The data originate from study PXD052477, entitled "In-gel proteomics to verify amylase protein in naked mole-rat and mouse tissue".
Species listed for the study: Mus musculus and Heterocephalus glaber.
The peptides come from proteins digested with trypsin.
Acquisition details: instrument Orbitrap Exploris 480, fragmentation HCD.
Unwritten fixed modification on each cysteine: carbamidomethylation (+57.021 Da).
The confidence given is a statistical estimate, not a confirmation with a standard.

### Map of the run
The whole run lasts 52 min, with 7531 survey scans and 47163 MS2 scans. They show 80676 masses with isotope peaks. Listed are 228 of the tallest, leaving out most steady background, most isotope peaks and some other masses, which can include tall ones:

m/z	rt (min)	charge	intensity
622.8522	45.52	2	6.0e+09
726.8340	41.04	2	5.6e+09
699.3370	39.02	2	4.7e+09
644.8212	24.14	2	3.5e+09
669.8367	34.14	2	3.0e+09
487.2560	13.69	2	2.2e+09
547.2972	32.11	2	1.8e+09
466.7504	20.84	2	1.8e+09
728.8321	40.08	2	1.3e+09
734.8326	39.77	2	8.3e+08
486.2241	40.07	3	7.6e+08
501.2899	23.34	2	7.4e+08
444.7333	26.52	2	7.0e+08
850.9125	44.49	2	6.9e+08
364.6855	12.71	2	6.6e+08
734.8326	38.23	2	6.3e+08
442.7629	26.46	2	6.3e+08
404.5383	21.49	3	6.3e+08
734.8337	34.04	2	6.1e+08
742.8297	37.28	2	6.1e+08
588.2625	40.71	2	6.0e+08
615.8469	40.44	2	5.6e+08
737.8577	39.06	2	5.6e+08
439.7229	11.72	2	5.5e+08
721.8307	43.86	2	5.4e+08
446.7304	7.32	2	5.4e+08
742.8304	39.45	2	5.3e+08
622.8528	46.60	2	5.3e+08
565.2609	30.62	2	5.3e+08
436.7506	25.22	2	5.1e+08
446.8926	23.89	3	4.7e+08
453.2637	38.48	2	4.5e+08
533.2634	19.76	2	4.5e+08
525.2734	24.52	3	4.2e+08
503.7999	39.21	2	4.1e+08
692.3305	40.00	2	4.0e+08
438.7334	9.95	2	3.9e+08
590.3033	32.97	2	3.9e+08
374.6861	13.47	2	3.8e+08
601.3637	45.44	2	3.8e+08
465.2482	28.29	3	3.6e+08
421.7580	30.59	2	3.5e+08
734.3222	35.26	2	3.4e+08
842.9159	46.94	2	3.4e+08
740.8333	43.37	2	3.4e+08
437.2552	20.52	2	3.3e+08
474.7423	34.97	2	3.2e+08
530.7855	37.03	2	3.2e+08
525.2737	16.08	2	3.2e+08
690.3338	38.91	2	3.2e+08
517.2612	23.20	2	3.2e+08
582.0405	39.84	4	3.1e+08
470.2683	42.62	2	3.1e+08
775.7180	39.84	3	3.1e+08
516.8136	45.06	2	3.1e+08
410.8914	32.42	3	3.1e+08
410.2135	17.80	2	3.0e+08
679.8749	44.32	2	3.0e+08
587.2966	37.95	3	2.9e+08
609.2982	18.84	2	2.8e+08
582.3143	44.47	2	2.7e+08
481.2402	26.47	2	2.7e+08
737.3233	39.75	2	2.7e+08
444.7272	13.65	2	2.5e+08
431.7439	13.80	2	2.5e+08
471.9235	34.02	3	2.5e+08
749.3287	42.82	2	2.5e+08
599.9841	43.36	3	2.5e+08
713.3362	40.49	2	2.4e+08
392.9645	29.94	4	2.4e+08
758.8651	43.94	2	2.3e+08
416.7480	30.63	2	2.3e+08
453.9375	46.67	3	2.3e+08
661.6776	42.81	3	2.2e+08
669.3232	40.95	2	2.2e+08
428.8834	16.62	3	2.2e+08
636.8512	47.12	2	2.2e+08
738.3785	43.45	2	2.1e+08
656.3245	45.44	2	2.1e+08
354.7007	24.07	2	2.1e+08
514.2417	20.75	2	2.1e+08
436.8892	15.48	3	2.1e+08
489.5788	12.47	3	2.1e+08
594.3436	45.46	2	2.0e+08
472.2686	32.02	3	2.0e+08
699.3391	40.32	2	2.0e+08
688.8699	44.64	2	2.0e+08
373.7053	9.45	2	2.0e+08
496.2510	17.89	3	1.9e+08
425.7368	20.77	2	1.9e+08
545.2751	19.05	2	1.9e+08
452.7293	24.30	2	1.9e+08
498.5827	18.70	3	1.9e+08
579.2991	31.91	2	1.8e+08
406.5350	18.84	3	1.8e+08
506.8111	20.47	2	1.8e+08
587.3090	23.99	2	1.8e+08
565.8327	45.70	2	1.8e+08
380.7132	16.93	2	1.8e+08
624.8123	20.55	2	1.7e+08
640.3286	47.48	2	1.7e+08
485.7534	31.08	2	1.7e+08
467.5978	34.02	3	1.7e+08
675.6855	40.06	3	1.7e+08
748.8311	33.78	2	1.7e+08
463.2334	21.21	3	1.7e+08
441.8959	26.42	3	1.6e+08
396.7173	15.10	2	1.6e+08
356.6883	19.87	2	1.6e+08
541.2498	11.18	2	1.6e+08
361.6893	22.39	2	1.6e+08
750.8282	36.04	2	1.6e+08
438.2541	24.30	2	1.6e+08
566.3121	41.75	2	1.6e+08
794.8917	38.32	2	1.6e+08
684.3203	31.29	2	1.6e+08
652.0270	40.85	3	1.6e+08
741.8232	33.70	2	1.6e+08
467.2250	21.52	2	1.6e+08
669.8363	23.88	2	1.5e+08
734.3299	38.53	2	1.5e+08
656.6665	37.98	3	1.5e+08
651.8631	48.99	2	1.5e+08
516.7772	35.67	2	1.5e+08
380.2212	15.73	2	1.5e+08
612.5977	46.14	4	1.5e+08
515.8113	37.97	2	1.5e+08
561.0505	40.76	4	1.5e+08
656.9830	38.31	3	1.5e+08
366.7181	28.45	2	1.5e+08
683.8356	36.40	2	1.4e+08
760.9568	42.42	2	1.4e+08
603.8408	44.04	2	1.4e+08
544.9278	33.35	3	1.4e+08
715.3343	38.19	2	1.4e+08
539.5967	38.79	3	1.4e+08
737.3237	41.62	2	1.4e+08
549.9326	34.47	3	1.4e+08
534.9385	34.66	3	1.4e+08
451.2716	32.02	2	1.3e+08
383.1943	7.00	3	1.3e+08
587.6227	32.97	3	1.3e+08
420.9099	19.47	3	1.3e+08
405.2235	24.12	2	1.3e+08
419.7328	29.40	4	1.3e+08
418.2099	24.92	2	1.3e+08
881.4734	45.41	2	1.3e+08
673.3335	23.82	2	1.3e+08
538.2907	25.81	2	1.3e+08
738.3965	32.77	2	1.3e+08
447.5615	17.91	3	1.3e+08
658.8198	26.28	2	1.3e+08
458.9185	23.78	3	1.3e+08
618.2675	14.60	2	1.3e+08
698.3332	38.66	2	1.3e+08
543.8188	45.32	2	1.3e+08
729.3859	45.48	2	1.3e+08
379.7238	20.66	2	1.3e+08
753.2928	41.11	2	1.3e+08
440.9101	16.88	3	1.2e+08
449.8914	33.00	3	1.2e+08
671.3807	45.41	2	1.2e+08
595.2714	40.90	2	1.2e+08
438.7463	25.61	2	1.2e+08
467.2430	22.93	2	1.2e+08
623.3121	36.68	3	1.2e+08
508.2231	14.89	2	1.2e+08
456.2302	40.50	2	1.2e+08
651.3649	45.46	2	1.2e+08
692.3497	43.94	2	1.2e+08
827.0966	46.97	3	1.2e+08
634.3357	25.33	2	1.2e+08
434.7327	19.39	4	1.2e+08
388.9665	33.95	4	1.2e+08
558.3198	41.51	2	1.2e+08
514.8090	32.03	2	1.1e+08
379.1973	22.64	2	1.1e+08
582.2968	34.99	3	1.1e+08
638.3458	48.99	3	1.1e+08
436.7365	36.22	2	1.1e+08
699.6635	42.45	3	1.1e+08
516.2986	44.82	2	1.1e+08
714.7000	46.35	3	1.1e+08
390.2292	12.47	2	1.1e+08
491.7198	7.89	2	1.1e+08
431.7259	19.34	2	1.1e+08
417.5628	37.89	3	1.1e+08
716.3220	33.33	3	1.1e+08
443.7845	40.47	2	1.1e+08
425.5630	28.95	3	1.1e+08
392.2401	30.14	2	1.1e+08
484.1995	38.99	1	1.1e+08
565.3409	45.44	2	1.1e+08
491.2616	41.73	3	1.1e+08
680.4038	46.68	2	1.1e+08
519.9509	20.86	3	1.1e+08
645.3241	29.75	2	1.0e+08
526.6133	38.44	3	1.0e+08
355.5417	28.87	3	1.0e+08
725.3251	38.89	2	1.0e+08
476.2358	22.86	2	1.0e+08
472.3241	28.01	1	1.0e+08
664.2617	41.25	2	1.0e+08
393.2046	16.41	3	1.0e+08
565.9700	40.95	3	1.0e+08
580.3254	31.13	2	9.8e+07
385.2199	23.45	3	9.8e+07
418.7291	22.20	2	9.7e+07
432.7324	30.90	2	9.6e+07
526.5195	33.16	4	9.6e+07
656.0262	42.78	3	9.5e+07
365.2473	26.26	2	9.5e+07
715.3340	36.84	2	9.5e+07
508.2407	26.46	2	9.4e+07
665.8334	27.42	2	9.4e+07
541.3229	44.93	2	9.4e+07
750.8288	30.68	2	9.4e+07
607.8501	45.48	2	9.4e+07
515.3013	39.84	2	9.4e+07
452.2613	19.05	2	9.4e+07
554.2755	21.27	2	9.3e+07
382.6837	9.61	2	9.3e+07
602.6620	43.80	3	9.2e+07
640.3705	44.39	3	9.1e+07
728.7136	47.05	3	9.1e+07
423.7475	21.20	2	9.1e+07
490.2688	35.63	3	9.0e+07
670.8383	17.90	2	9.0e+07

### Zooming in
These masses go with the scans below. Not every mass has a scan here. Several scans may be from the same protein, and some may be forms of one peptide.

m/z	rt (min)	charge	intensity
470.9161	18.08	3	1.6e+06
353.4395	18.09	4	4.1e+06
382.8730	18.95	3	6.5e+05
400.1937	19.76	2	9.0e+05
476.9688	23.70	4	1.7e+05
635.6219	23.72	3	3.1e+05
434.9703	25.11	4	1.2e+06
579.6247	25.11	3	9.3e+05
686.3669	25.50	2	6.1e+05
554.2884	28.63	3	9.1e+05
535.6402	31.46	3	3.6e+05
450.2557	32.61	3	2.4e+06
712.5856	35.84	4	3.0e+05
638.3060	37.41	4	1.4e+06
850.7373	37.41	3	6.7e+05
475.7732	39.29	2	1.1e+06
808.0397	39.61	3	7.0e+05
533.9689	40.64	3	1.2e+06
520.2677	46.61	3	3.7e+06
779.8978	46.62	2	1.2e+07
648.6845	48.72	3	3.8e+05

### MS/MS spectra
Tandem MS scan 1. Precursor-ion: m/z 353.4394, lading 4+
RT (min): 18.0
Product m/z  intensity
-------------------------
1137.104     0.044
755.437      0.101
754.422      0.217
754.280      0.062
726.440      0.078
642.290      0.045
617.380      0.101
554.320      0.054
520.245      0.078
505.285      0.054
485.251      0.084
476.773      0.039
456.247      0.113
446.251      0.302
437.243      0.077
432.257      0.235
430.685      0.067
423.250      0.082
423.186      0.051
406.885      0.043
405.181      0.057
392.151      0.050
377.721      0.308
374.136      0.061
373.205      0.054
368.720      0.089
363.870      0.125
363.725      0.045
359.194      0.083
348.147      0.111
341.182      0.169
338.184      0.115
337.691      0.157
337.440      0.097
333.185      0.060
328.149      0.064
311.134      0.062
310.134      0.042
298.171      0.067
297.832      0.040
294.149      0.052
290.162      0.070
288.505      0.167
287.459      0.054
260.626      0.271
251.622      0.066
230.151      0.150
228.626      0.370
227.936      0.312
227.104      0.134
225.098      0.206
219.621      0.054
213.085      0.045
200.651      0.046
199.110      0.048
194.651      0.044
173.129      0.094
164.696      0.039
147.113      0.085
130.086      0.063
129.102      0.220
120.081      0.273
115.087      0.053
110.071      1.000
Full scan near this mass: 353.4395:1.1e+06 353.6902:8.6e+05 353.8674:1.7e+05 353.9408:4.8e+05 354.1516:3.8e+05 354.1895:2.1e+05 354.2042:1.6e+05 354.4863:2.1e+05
Proposed peptide: HSLFIRHPEM[+15.9949]K
Match confidence: 99%
Interpreted peaks:
ion	m/z
immonium H	110.071
immonium F	120.081
y1-18	129.102
y1-17	130.086
y1	147.113
internal PE-28	199.110
b2	225.098
internal PE	227.104
y4-64^2	228.626
y2-64	230.151
y4-18^2	251.622
y4^2	260.626
y2	294.149
b7^3	297.832
prec-64^4	337.440
prec-64^4 M+1	337.691
b3	338.184
y3-64	359.194
b6-18^2	368.720
b9^3	373.205
internal PEM[+15.9949]	374.136
b6^2	377.721
y3-18	405.181
y3	423.186
b7-18^2	437.243
b7^2	446.251
y4-64	456.247
b4	485.251
y4	520.245
internal FIRH	554.320

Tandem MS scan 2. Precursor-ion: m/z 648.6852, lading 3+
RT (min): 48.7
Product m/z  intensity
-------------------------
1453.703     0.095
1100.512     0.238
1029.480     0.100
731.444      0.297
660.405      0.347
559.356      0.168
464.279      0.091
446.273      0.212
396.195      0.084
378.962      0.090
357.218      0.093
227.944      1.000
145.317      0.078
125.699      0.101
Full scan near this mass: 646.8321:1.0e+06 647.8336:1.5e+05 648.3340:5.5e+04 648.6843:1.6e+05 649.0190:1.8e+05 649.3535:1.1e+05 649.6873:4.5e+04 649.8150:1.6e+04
Proposed peptide: FVTHVSDWGALATISALR
Match confidence: 90%
Interpreted peaks:
ion	m/z
y7-18^2	357.218
y4	446.273
y5	559.356
y6	660.405
y7	731.444
b9	1029.480
b10	1100.512

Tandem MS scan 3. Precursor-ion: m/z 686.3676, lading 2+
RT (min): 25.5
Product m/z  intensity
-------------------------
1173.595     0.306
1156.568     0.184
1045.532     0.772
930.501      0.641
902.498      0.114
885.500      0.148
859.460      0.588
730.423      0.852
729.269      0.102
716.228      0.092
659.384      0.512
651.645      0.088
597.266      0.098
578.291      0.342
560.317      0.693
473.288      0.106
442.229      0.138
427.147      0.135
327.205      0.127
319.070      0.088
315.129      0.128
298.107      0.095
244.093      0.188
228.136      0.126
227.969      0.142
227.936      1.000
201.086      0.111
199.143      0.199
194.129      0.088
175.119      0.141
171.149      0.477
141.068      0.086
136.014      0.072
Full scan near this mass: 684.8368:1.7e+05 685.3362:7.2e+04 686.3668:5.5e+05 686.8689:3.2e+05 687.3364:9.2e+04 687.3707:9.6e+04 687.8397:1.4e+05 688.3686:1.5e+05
Proposed peptide: VVQDAEAVSAVQR
Match confidence: 99%
Interpreted peaks:
ion	m/z
a2	171.149
y1	175.119
b2	199.143
internal AE	201.086
internal VQ	228.136
internal QD	244.093
internal QDA	315.129
b3	327.205
b4	442.229
y4	473.288
y5	560.317
y11-18^2	578.291
y6	659.384
y7	730.423
y8	859.460
y9	930.501
y10	1045.532
y11-17	1156.568
y11	1173.595

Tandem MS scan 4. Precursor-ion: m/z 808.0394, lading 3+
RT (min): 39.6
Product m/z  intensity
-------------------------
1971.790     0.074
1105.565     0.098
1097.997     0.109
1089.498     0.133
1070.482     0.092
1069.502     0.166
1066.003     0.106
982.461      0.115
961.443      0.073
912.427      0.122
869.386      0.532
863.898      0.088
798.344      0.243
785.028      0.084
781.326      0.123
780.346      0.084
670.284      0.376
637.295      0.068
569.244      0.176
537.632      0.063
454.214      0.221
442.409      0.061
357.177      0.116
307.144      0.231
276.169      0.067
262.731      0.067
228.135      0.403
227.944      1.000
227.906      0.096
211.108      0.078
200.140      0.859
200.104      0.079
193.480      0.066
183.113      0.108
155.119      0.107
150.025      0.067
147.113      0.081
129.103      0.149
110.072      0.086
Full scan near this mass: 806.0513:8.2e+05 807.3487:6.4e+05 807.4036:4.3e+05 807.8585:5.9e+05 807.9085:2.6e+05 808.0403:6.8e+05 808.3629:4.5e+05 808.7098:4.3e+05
Proposed peptide: NLEENPHASLTM[+15.9949]SLAQTDFCK
Match confidence: 99%
Interpreted peaks:
ion	m/z
immonium H	110.072
y1-18	129.103
y1	147.113
internal AQ	200.104
a2	200.140
b2-17	211.108
b2	228.135
y2	307.144
b3	357.177
y3	454.214
y4	569.244
y5	670.284
y6-18	780.346
y6-17	781.326
y6	798.344
y7	869.386
y8	982.461
y9	1069.502
y19-17^2	1089.498
y19^2	1097.997

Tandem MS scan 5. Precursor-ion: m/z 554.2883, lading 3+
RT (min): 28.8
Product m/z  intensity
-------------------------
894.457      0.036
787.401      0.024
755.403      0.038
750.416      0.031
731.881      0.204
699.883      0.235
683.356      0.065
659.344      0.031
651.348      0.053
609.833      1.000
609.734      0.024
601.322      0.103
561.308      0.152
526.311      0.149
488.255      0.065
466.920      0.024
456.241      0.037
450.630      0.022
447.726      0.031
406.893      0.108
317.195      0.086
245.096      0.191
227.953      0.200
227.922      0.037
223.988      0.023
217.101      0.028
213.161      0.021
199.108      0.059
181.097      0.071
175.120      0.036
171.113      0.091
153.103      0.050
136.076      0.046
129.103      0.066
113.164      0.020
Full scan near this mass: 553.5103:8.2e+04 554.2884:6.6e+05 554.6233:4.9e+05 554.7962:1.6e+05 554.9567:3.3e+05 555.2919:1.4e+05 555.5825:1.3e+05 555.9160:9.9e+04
Proposed peptide: PTPM[+15.9949]PPLPPREDAAR
Match confidence: 99%
Interpreted peaks:
ion	m/z
a2	171.113
y1	175.120
b2-18	181.097
b2	199.108
internal PM[+15.9949]-28	217.101
internal PM[+15.9949]	245.096
y3	317.195
y8-17^2	447.726
y8^2	456.241
y13^3	488.255
y10^2	561.308
y11-17^2	601.322
y11^2	609.833
y12^2	683.356
y13-64^2	699.883
y13^2	731.881
y8-17	894.457

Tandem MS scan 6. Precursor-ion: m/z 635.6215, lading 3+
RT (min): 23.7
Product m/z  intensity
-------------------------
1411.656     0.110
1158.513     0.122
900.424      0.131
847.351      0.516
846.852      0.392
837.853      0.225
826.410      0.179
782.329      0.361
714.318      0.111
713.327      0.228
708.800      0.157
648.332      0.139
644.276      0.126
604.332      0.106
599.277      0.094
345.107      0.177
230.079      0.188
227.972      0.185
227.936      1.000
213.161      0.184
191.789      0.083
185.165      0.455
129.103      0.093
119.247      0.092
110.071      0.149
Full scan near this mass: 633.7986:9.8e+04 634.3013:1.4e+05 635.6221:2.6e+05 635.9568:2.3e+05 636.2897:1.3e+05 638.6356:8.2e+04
Proposed peptide: LVEFEEEEHDRKESE
Match confidence: 99%
Interpreted peaks:
ion	m/z
immonium H	110.071
a2	185.165
b2	213.161
y10^2	644.276
y5	648.332
y11^2	708.800
y12^2	782.329
y13-18^2	837.853
y13^2	846.852
y13^2 M+1	847.351
y7	900.424
y9	1158.513
Further peaks fit a co-eluting peptide: NDDVINSSSYR [z=2] - b2 230.079, b3 345.107, y5 599.277, y6 713.327, y7 826.410

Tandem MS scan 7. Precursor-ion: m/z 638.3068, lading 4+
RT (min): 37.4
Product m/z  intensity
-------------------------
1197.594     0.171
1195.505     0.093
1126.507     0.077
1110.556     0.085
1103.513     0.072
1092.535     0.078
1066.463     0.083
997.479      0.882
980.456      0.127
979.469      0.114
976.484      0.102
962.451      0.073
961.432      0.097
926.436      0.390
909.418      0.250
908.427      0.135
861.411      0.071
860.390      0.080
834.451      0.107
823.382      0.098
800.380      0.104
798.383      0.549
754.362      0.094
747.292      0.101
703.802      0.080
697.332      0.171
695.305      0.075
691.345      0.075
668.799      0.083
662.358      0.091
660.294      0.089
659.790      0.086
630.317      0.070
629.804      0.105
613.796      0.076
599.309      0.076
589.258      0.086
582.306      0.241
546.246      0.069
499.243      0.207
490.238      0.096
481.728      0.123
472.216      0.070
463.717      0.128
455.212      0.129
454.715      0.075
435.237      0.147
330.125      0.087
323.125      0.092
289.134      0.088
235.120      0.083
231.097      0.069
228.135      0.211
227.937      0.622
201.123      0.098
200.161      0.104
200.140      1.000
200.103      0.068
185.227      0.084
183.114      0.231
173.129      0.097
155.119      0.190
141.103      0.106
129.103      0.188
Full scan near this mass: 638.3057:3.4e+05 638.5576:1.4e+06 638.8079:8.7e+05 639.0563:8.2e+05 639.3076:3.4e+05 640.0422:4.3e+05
Compared with scan 4, the neutral mass is about 128.10 Da heavier. The peaks in common include that scan's b2. Moved by the same mass: that scan's y2 to 435.237 (y3 here), y3 to 582.306 (y4 here), y4 to 697.332 (y5 here), y5 to 798.383 (y6 here), y6 to 926.436 (y7 here).
Proposed peptide: NLEENPHASLTM[+15.9949]SLAQTDFCKK
Match confidence: 90%
Interpreted peaks:
ion	m/z
y1-18	129.103
internal SL-28	173.129
internal SL-18	183.114
internal AQ	200.103
a2	200.140
internal SL	201.123
b2	228.135
internal PH	235.120
internal CK	289.134
y3	435.237
y7-18^2	454.715
y7-17^2	455.212
y7^2	463.717
y8-18^2	490.238
y8^2	499.243
y4	582.306
y10^2	599.309
b12-17^2	668.799
y5	697.332
y6	798.383
y7-18	908.427
y7-17	909.418
y7	926.436
y8-18	979.469
y8-17	980.456
y8	997.479
y9-18	1092.535
y9	1110.556
y10	1197.594

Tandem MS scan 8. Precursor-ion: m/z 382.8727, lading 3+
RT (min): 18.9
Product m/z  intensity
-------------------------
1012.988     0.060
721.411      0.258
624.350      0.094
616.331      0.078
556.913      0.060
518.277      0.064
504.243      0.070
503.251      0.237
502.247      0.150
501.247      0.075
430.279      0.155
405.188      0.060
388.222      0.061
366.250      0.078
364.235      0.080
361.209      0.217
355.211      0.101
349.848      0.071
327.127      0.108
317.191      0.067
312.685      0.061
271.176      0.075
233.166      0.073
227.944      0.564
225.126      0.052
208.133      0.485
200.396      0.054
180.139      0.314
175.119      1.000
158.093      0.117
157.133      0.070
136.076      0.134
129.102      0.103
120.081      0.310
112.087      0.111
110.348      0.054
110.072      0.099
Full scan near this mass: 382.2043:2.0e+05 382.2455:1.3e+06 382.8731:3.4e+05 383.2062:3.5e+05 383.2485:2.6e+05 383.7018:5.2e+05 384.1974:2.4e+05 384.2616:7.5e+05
Proposed peptide: VPNDPGHLAAR
Match confidence: 99%
Interpreted peaks:
ion	m/z
immonium H	110.072
immonium R-17	112.087
y1-17	158.093
y1	175.119
y6^2	312.685
y3	317.191
y10^3	349.848
y7^2	361.209
y4	430.279
y6	624.350
y7	721.411

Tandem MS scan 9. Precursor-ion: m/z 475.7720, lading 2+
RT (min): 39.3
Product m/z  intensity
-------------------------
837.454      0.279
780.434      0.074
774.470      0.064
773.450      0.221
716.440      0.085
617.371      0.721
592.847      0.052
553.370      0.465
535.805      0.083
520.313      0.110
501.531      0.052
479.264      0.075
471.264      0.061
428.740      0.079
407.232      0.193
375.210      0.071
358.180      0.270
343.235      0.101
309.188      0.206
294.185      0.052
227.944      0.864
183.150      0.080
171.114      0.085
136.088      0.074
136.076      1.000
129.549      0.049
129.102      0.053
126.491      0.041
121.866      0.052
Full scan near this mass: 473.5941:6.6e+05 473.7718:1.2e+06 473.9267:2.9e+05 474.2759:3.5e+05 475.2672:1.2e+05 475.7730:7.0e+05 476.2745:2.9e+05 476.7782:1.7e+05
Proposed peptide: IGYPIM[+15.9949]IK
Match confidence: 99%
Interpreted peaks:
ion	m/z
y1-18	129.102
immonium Y	136.076
b2	171.114
y5^2	309.188
y3-64	343.235
internal PIM[+15.9949]	358.180
y3	407.232
internal PIM[+15.9949]I	471.264
y4	520.313
y5-64	553.370
y5	617.371
y6-64	716.440
y6	780.434
y7	837.454

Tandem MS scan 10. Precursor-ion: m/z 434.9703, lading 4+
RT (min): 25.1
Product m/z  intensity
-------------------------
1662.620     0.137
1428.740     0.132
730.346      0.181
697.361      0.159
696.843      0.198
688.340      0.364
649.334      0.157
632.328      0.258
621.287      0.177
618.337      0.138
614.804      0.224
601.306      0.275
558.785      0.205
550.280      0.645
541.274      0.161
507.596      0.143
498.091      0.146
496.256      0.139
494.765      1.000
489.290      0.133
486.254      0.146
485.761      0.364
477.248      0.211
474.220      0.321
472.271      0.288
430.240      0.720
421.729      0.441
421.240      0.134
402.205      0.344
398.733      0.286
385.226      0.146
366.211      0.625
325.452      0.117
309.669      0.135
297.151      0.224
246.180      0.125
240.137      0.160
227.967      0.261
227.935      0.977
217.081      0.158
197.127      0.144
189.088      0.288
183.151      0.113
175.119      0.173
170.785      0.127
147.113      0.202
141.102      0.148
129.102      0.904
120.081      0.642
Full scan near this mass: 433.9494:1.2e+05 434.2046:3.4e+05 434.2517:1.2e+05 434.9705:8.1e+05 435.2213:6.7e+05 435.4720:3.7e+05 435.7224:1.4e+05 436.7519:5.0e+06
Proposed peptide: SEKEFQEQLESARR
Match confidence: 99%
Interpreted peaks:
ion	m/z
immonium F	120.081
y1	175.119
a2	189.088
b2	217.081
y5^2	309.669
y6^2	366.211
y3-17	385.226
y7-18^2	421.240
y7-17^2	421.729
y7^2	430.240
y4-17	472.271
b4	474.220
y8-18^2	485.761
y8-17^2	486.254
y4	489.290
y8^2	494.765
y12^3	507.596
y9-17^2	550.280
y9^2	558.785
y5-17	601.306
y5	618.337
b5	621.287
y10^2	632.328
y11-17^2	688.340
y11^2	696.843

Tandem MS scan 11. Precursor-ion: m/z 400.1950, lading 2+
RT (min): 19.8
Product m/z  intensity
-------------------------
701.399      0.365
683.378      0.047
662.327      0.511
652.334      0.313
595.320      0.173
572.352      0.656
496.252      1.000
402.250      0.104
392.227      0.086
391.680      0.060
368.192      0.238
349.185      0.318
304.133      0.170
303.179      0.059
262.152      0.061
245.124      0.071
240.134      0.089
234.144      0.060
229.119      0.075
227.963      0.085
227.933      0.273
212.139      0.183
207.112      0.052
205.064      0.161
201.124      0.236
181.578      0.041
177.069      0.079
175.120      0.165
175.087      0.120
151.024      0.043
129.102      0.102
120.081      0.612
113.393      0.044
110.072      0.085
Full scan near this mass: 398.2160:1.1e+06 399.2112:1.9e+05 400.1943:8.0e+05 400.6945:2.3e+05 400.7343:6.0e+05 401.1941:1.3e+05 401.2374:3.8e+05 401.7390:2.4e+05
Proposed peptide: M[+15.9949]GVFSSR
Match confidence: 90%
Interpreted peaks:
ion	m/z
immonium F	120.081
y1	175.120
a2	177.069
b2	205.064
b3-64	240.134
y2-17	245.124
y2	262.152
b3	304.133
y3	349.185
prec-64^2	368.192
prec-17^2	391.680
y4	496.252
y5	595.320

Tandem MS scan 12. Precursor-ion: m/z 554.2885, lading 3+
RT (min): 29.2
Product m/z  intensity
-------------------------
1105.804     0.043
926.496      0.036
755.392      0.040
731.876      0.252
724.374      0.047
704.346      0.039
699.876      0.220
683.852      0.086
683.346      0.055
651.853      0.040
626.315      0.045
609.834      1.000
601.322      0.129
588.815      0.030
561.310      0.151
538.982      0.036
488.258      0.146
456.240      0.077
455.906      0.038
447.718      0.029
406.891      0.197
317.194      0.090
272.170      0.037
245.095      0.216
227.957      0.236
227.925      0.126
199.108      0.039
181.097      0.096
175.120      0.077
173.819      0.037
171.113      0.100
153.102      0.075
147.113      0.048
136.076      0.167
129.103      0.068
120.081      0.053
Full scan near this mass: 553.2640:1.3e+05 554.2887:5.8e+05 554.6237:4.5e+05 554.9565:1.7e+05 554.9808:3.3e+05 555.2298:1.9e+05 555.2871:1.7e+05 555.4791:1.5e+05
Same precursor as scan 5 and at about the same time. The peaks in common include scan 5's y1, y3, y8^2, y10^2, y11^2, y12^2, y13^2 and y13^3.
Proposed peptide: PTPM[+15.9949]PPLPPREDAAR
Match confidence: 99%
Interpreted peaks:
ion	m/z
a2	171.113
y1	175.120
b2-18	181.097
b2	199.108
internal PM[+15.9949]	245.095
y3	317.194
y12^3	455.906
y8^2	456.240
y13^3	488.258
y10^2	561.310
y11-17^2	601.322
y11^2	609.834
y12^2	683.346
y12^2 M+1	683.852
y13-64^2	699.876
y13^2	731.876

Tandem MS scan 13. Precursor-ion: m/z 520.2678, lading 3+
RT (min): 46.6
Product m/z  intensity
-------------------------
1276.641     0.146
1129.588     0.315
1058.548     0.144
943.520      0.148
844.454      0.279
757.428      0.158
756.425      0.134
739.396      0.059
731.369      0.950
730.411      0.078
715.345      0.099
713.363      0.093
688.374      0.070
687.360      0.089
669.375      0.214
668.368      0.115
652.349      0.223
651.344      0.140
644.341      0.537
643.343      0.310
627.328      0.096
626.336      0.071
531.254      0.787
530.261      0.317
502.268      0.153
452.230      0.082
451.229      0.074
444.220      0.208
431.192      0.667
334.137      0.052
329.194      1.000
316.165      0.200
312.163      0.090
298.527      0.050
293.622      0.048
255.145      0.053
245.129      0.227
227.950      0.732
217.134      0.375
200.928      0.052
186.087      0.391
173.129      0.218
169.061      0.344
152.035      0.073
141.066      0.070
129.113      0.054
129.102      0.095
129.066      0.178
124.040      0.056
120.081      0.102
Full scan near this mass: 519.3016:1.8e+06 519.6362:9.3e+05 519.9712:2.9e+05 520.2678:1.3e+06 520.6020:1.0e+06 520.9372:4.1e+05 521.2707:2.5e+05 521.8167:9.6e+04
Proposed peptide: GQPFADVLSLSDGPR
Match confidence: 99%
Interpreted peaks:
ion	m/z
immonium F	120.081
immonium R	129.113
b2-17	169.061
b2	186.087
internal PF-28	217.134
internal PF	245.129
a3	255.145
y3-17	312.163
internal PFA	316.165
y3	329.194
internal FAD	334.137
internal PFAD	431.192
y4	444.220
internal PFADV	530.261
y5	531.254
internal PFADVL	643.343
y6	644.341
y13^2	687.360
y7-18	713.363
b7	715.345
y7	731.369
y8	844.454
y9	943.520
y10	1058.548
y11	1129.588

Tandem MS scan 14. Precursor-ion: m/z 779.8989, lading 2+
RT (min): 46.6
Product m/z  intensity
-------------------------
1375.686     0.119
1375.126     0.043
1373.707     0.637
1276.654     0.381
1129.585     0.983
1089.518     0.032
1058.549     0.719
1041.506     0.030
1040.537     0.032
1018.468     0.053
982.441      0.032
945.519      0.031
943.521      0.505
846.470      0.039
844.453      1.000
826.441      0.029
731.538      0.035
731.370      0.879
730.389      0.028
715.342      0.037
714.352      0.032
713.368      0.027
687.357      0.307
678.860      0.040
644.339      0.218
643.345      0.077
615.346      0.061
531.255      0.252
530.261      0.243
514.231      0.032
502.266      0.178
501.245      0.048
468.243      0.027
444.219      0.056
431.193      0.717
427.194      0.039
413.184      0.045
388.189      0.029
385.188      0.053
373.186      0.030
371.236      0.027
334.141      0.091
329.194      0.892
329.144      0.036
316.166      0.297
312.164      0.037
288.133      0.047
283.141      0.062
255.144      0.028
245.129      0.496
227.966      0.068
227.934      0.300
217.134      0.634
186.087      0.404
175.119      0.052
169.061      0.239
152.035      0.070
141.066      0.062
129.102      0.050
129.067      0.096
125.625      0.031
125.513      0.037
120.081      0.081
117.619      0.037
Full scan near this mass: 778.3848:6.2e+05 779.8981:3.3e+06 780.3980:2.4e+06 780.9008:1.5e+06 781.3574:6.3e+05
Same neutral mass as scan 13, at another charge and at about the same time. Shared peaks include scan 13's y5, y6, y7, y8, y9, y10, y11 and y13^2.
Proposed peptide: GQPFADVLSLSDGPR
Match confidence: 99%
Interpreted peaks:
ion	m/z
immonium F	120.081
b2-17	169.061
y1	175.119
b2	186.087
internal PF-28	217.134
internal PF	245.129
a3	255.144
b3	283.141
y3-17	312.164
internal PFA	316.166
y3	329.194
internal FAD	334.141
internal QPF	373.186
b4-17	413.184
y4-17	427.194
internal PFAD	431.193
y4	444.219
b5	501.245
y5-17	514.231
internal PFADV	530.261
y5	531.255
internal PFADVL	643.345
y6	644.339
y13^2	687.357
b7	715.342
y7	731.370
y8-18	826.441
y8	844.453
y9	943.521
y10-18	1040.537
y10	1058.549
y11	1129.585
y12	1276.654
y13	1373.707

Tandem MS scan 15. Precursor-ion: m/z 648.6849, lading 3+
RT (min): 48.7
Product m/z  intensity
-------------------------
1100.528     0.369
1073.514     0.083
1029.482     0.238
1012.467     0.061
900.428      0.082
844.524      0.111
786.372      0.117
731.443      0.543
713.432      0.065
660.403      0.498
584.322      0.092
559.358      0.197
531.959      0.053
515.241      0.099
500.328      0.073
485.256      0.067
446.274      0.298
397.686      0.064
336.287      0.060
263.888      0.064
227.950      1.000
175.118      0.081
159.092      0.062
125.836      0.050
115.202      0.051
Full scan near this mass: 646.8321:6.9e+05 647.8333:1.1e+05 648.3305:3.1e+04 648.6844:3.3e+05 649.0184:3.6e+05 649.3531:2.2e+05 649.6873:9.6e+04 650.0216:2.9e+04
The same precursor as scan 2 and at about the same time. Recurring here: scan 2's b9, b10, y4, y5, y6 and y7.
Proposed peptide: FVTHVSDWGALATISALR
Match confidence: 99%
Interpreted peaks:
ion	m/z
immonium W	159.092
y1	175.118
y4	446.274
b4	485.256
b9^2	515.241
y5	559.358
b5	584.322
y6	660.403
y7-18	713.432
y7	731.443
b7	786.372
y8	844.524
b9	1029.482
b10	1100.528

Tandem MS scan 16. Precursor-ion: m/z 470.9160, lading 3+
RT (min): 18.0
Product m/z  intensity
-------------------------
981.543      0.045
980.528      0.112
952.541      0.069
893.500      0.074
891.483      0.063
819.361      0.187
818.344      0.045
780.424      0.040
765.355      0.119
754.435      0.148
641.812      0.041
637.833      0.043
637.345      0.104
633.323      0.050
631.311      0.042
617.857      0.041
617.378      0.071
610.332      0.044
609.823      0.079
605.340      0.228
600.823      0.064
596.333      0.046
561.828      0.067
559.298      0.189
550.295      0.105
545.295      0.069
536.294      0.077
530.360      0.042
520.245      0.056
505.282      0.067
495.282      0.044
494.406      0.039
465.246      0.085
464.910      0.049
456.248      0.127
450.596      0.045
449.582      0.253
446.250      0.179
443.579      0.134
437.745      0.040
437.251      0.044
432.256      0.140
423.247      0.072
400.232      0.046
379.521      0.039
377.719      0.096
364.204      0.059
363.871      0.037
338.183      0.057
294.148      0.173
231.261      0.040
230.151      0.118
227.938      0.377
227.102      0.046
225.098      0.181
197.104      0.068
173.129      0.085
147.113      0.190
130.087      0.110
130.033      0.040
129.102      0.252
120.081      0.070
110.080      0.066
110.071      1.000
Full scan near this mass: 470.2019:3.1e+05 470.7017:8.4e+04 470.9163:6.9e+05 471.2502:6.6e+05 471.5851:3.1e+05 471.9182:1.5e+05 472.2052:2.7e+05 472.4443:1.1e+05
The same neutral mass as scan 1, in a different charge state and at about the same time. Recurring here: scan 1's b2, b3, b6^2, b7^2, y1, y2 and y4.
Proposed peptide: HSLFIRHPEM[+15.9949]K
Match confidence: 99%
Interpreted peaks:
ion	m/z
immonium H	110.071
immonium F	120.081
y1-18	129.102
y1-17	130.087
y1	147.113
a2	197.104
b2	225.098
internal PE	227.102
y2-64	230.151
y2	294.148
b3	338.183
b6^2	377.719
b7-18^2	437.251
b7^2	446.250
prec-64^3	449.582
y4-64	456.248
prec-18^3	464.910
prec-17^3	465.246
y4	520.245
b9-18^2	550.295
b9^2	559.298
y10-64^2	605.340
y10^2	637.345
b6	754.435

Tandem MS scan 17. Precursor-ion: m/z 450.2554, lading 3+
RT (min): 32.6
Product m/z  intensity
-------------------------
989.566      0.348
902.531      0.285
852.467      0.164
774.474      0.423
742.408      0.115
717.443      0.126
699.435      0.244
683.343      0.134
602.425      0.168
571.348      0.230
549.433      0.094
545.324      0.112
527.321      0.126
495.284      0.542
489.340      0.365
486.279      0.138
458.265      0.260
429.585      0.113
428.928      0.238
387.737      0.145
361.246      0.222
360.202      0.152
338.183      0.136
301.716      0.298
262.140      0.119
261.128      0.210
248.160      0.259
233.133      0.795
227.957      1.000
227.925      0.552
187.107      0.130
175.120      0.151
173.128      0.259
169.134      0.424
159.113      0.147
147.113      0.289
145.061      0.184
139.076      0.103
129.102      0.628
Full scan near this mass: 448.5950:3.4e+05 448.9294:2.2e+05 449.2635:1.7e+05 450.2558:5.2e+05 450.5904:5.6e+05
Proposed peptide: M[+15.9949]LVSGAGDIKLTK
Match confidence: 99%
Interpreted peaks:
ion	m/z
y1-18	129.102
internal SG	145.061
y1	147.113
internal VS-28	159.113
internal VS	187.107
a2	233.133
y2	248.160
b2	261.128
y5^2	301.716
b3	360.202
y3	361.246
y7^2	387.737
y10-18^2	486.279
y4	489.340
y10^2	495.284
y5	602.425
b8-64	683.343
y6-18	699.435
y6	717.443
y7	774.474
y9	902.531
y10	989.566

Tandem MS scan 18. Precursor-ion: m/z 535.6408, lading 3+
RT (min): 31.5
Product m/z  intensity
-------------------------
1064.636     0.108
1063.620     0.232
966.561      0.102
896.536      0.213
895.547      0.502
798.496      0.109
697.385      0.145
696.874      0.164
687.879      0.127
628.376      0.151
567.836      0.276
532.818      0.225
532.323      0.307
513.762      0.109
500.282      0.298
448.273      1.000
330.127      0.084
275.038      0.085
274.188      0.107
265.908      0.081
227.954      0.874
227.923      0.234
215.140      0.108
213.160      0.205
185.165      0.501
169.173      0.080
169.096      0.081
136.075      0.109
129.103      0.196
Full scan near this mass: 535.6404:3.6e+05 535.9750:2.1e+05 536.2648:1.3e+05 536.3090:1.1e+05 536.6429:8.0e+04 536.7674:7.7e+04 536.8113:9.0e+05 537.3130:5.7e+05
Proposed peptide: VIEEAPAPGIKPEVR
Match confidence: 99%
Interpreted peaks:
ion	m/z
internal AP	169.096
a2	185.165
b2	213.160
y2	274.188
internal EEA	330.127
y8^2	448.273
y4	500.282
y10^2	532.323
y11^2	567.836
y5	628.376
y13-18^2	687.879
y13^2	696.874
y7	798.496
y8	895.547
y9	966.561
y10	1063.620

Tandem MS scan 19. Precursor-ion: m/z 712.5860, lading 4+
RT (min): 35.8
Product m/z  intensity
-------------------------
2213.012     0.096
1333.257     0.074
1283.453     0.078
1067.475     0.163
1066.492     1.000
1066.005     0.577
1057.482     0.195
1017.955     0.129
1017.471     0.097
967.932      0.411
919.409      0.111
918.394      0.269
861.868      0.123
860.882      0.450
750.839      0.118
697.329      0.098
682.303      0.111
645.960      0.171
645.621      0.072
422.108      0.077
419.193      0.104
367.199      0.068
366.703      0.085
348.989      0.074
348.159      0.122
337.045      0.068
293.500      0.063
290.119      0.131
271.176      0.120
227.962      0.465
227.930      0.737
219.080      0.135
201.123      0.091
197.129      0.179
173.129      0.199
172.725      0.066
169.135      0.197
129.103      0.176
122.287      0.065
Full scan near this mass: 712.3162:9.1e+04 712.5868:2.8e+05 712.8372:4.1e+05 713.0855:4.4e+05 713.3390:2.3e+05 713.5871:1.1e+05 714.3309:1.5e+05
Proposed peptide: SIM[+15.9949]AAAGVPVVDGYHGEDQSDQCLRR
Match confidence: 90%
Interpreted peaks:
ion	m/z
a2	173.129
b2	201.123
internal M[+15.9949]AA	290.119
b3	348.159
y5^2	366.703
b4	419.193
y16^3	645.621
y11^2	682.303
y12^2	750.839
y14^2	860.882
y15^2	918.394
y16^2	967.932
y17^2	1017.471
y18-17^2	1057.482
y18^2	1066.005
y19-17	2213.012

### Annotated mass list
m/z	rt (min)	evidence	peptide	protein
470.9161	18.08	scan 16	HSLFIRHPEM[+15.9949]K	Creg1
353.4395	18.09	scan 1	HSLFIRHPEM[+15.9949]K	Creg1
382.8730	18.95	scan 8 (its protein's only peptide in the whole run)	VPNDPGHLAAR	CRYL1 (rests on one peptide)
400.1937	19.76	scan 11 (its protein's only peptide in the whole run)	M[+15.9949]GVFSSR	Alg5 (rests on one peptide)
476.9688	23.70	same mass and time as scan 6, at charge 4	LVEFEEEEHDRKESE	Mccc1
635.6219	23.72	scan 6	LVEFEEEEHDRKESE	Mccc1
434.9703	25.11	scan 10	SEKEFQEQLESARR	Mccc1
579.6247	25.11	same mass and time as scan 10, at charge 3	SEKEFQEQLESARR	Mccc1
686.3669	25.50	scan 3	VVQDAEAVSAVQR	Sdsl
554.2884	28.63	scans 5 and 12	PTPM[+15.9949]PPLPPREDAAR	Creg1
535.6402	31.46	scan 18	VIEEAPAPGIKPEVR	Mccc1
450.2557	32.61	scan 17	M[+15.9949]LVSGAGDIKLTK	Cct6a (or a close relative)
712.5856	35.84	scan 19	SIM[+15.9949]AAAGVPVVDGYHGEDQSDQCLRR	Mccc1
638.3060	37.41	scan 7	NLEENPHASLTM[+15.9949]SLAQTDFCKK	Creg1
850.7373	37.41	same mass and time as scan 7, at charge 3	NLEENPHASLTM[+15.9949]SLAQTDFCKK	Creg1
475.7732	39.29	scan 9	IGYPIM[+15.9949]IK	Mccc1
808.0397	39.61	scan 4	NLEENPHASLTM[+15.9949]SLAQTDFCK	Creg1
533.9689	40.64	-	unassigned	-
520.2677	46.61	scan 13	GQPFADVLSLSDGPR	Creg1
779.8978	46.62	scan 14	GQPFADVLSLSDGPR	Creg1
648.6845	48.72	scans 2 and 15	FVTHVSDWGALATISALR	Creg1

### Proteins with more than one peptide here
- Scans 1, 2, 4, 5, 7, 12, 13, 14, 15 and 16: 6 peptides of Protein CREG1 isoform X1 (Creg1, A0AAX6Q4I6, Heterocephalus glaber). These scans cover residues 39-53, 57-74, 78-92, 112-133 and 165-175 of its 230 residues.
- Scans 6, 9, 10, 18 and 19: 5 peptides of Methylcrotonoyl-CoA carboxylase subunit alpha, mitochondrial (Mccc1, A0AAX6SPR2, Heterocephalus glaber). These scans cover residues 167-192, 197-204, 219-232, 284-298 and 714-728 of its 728 residues.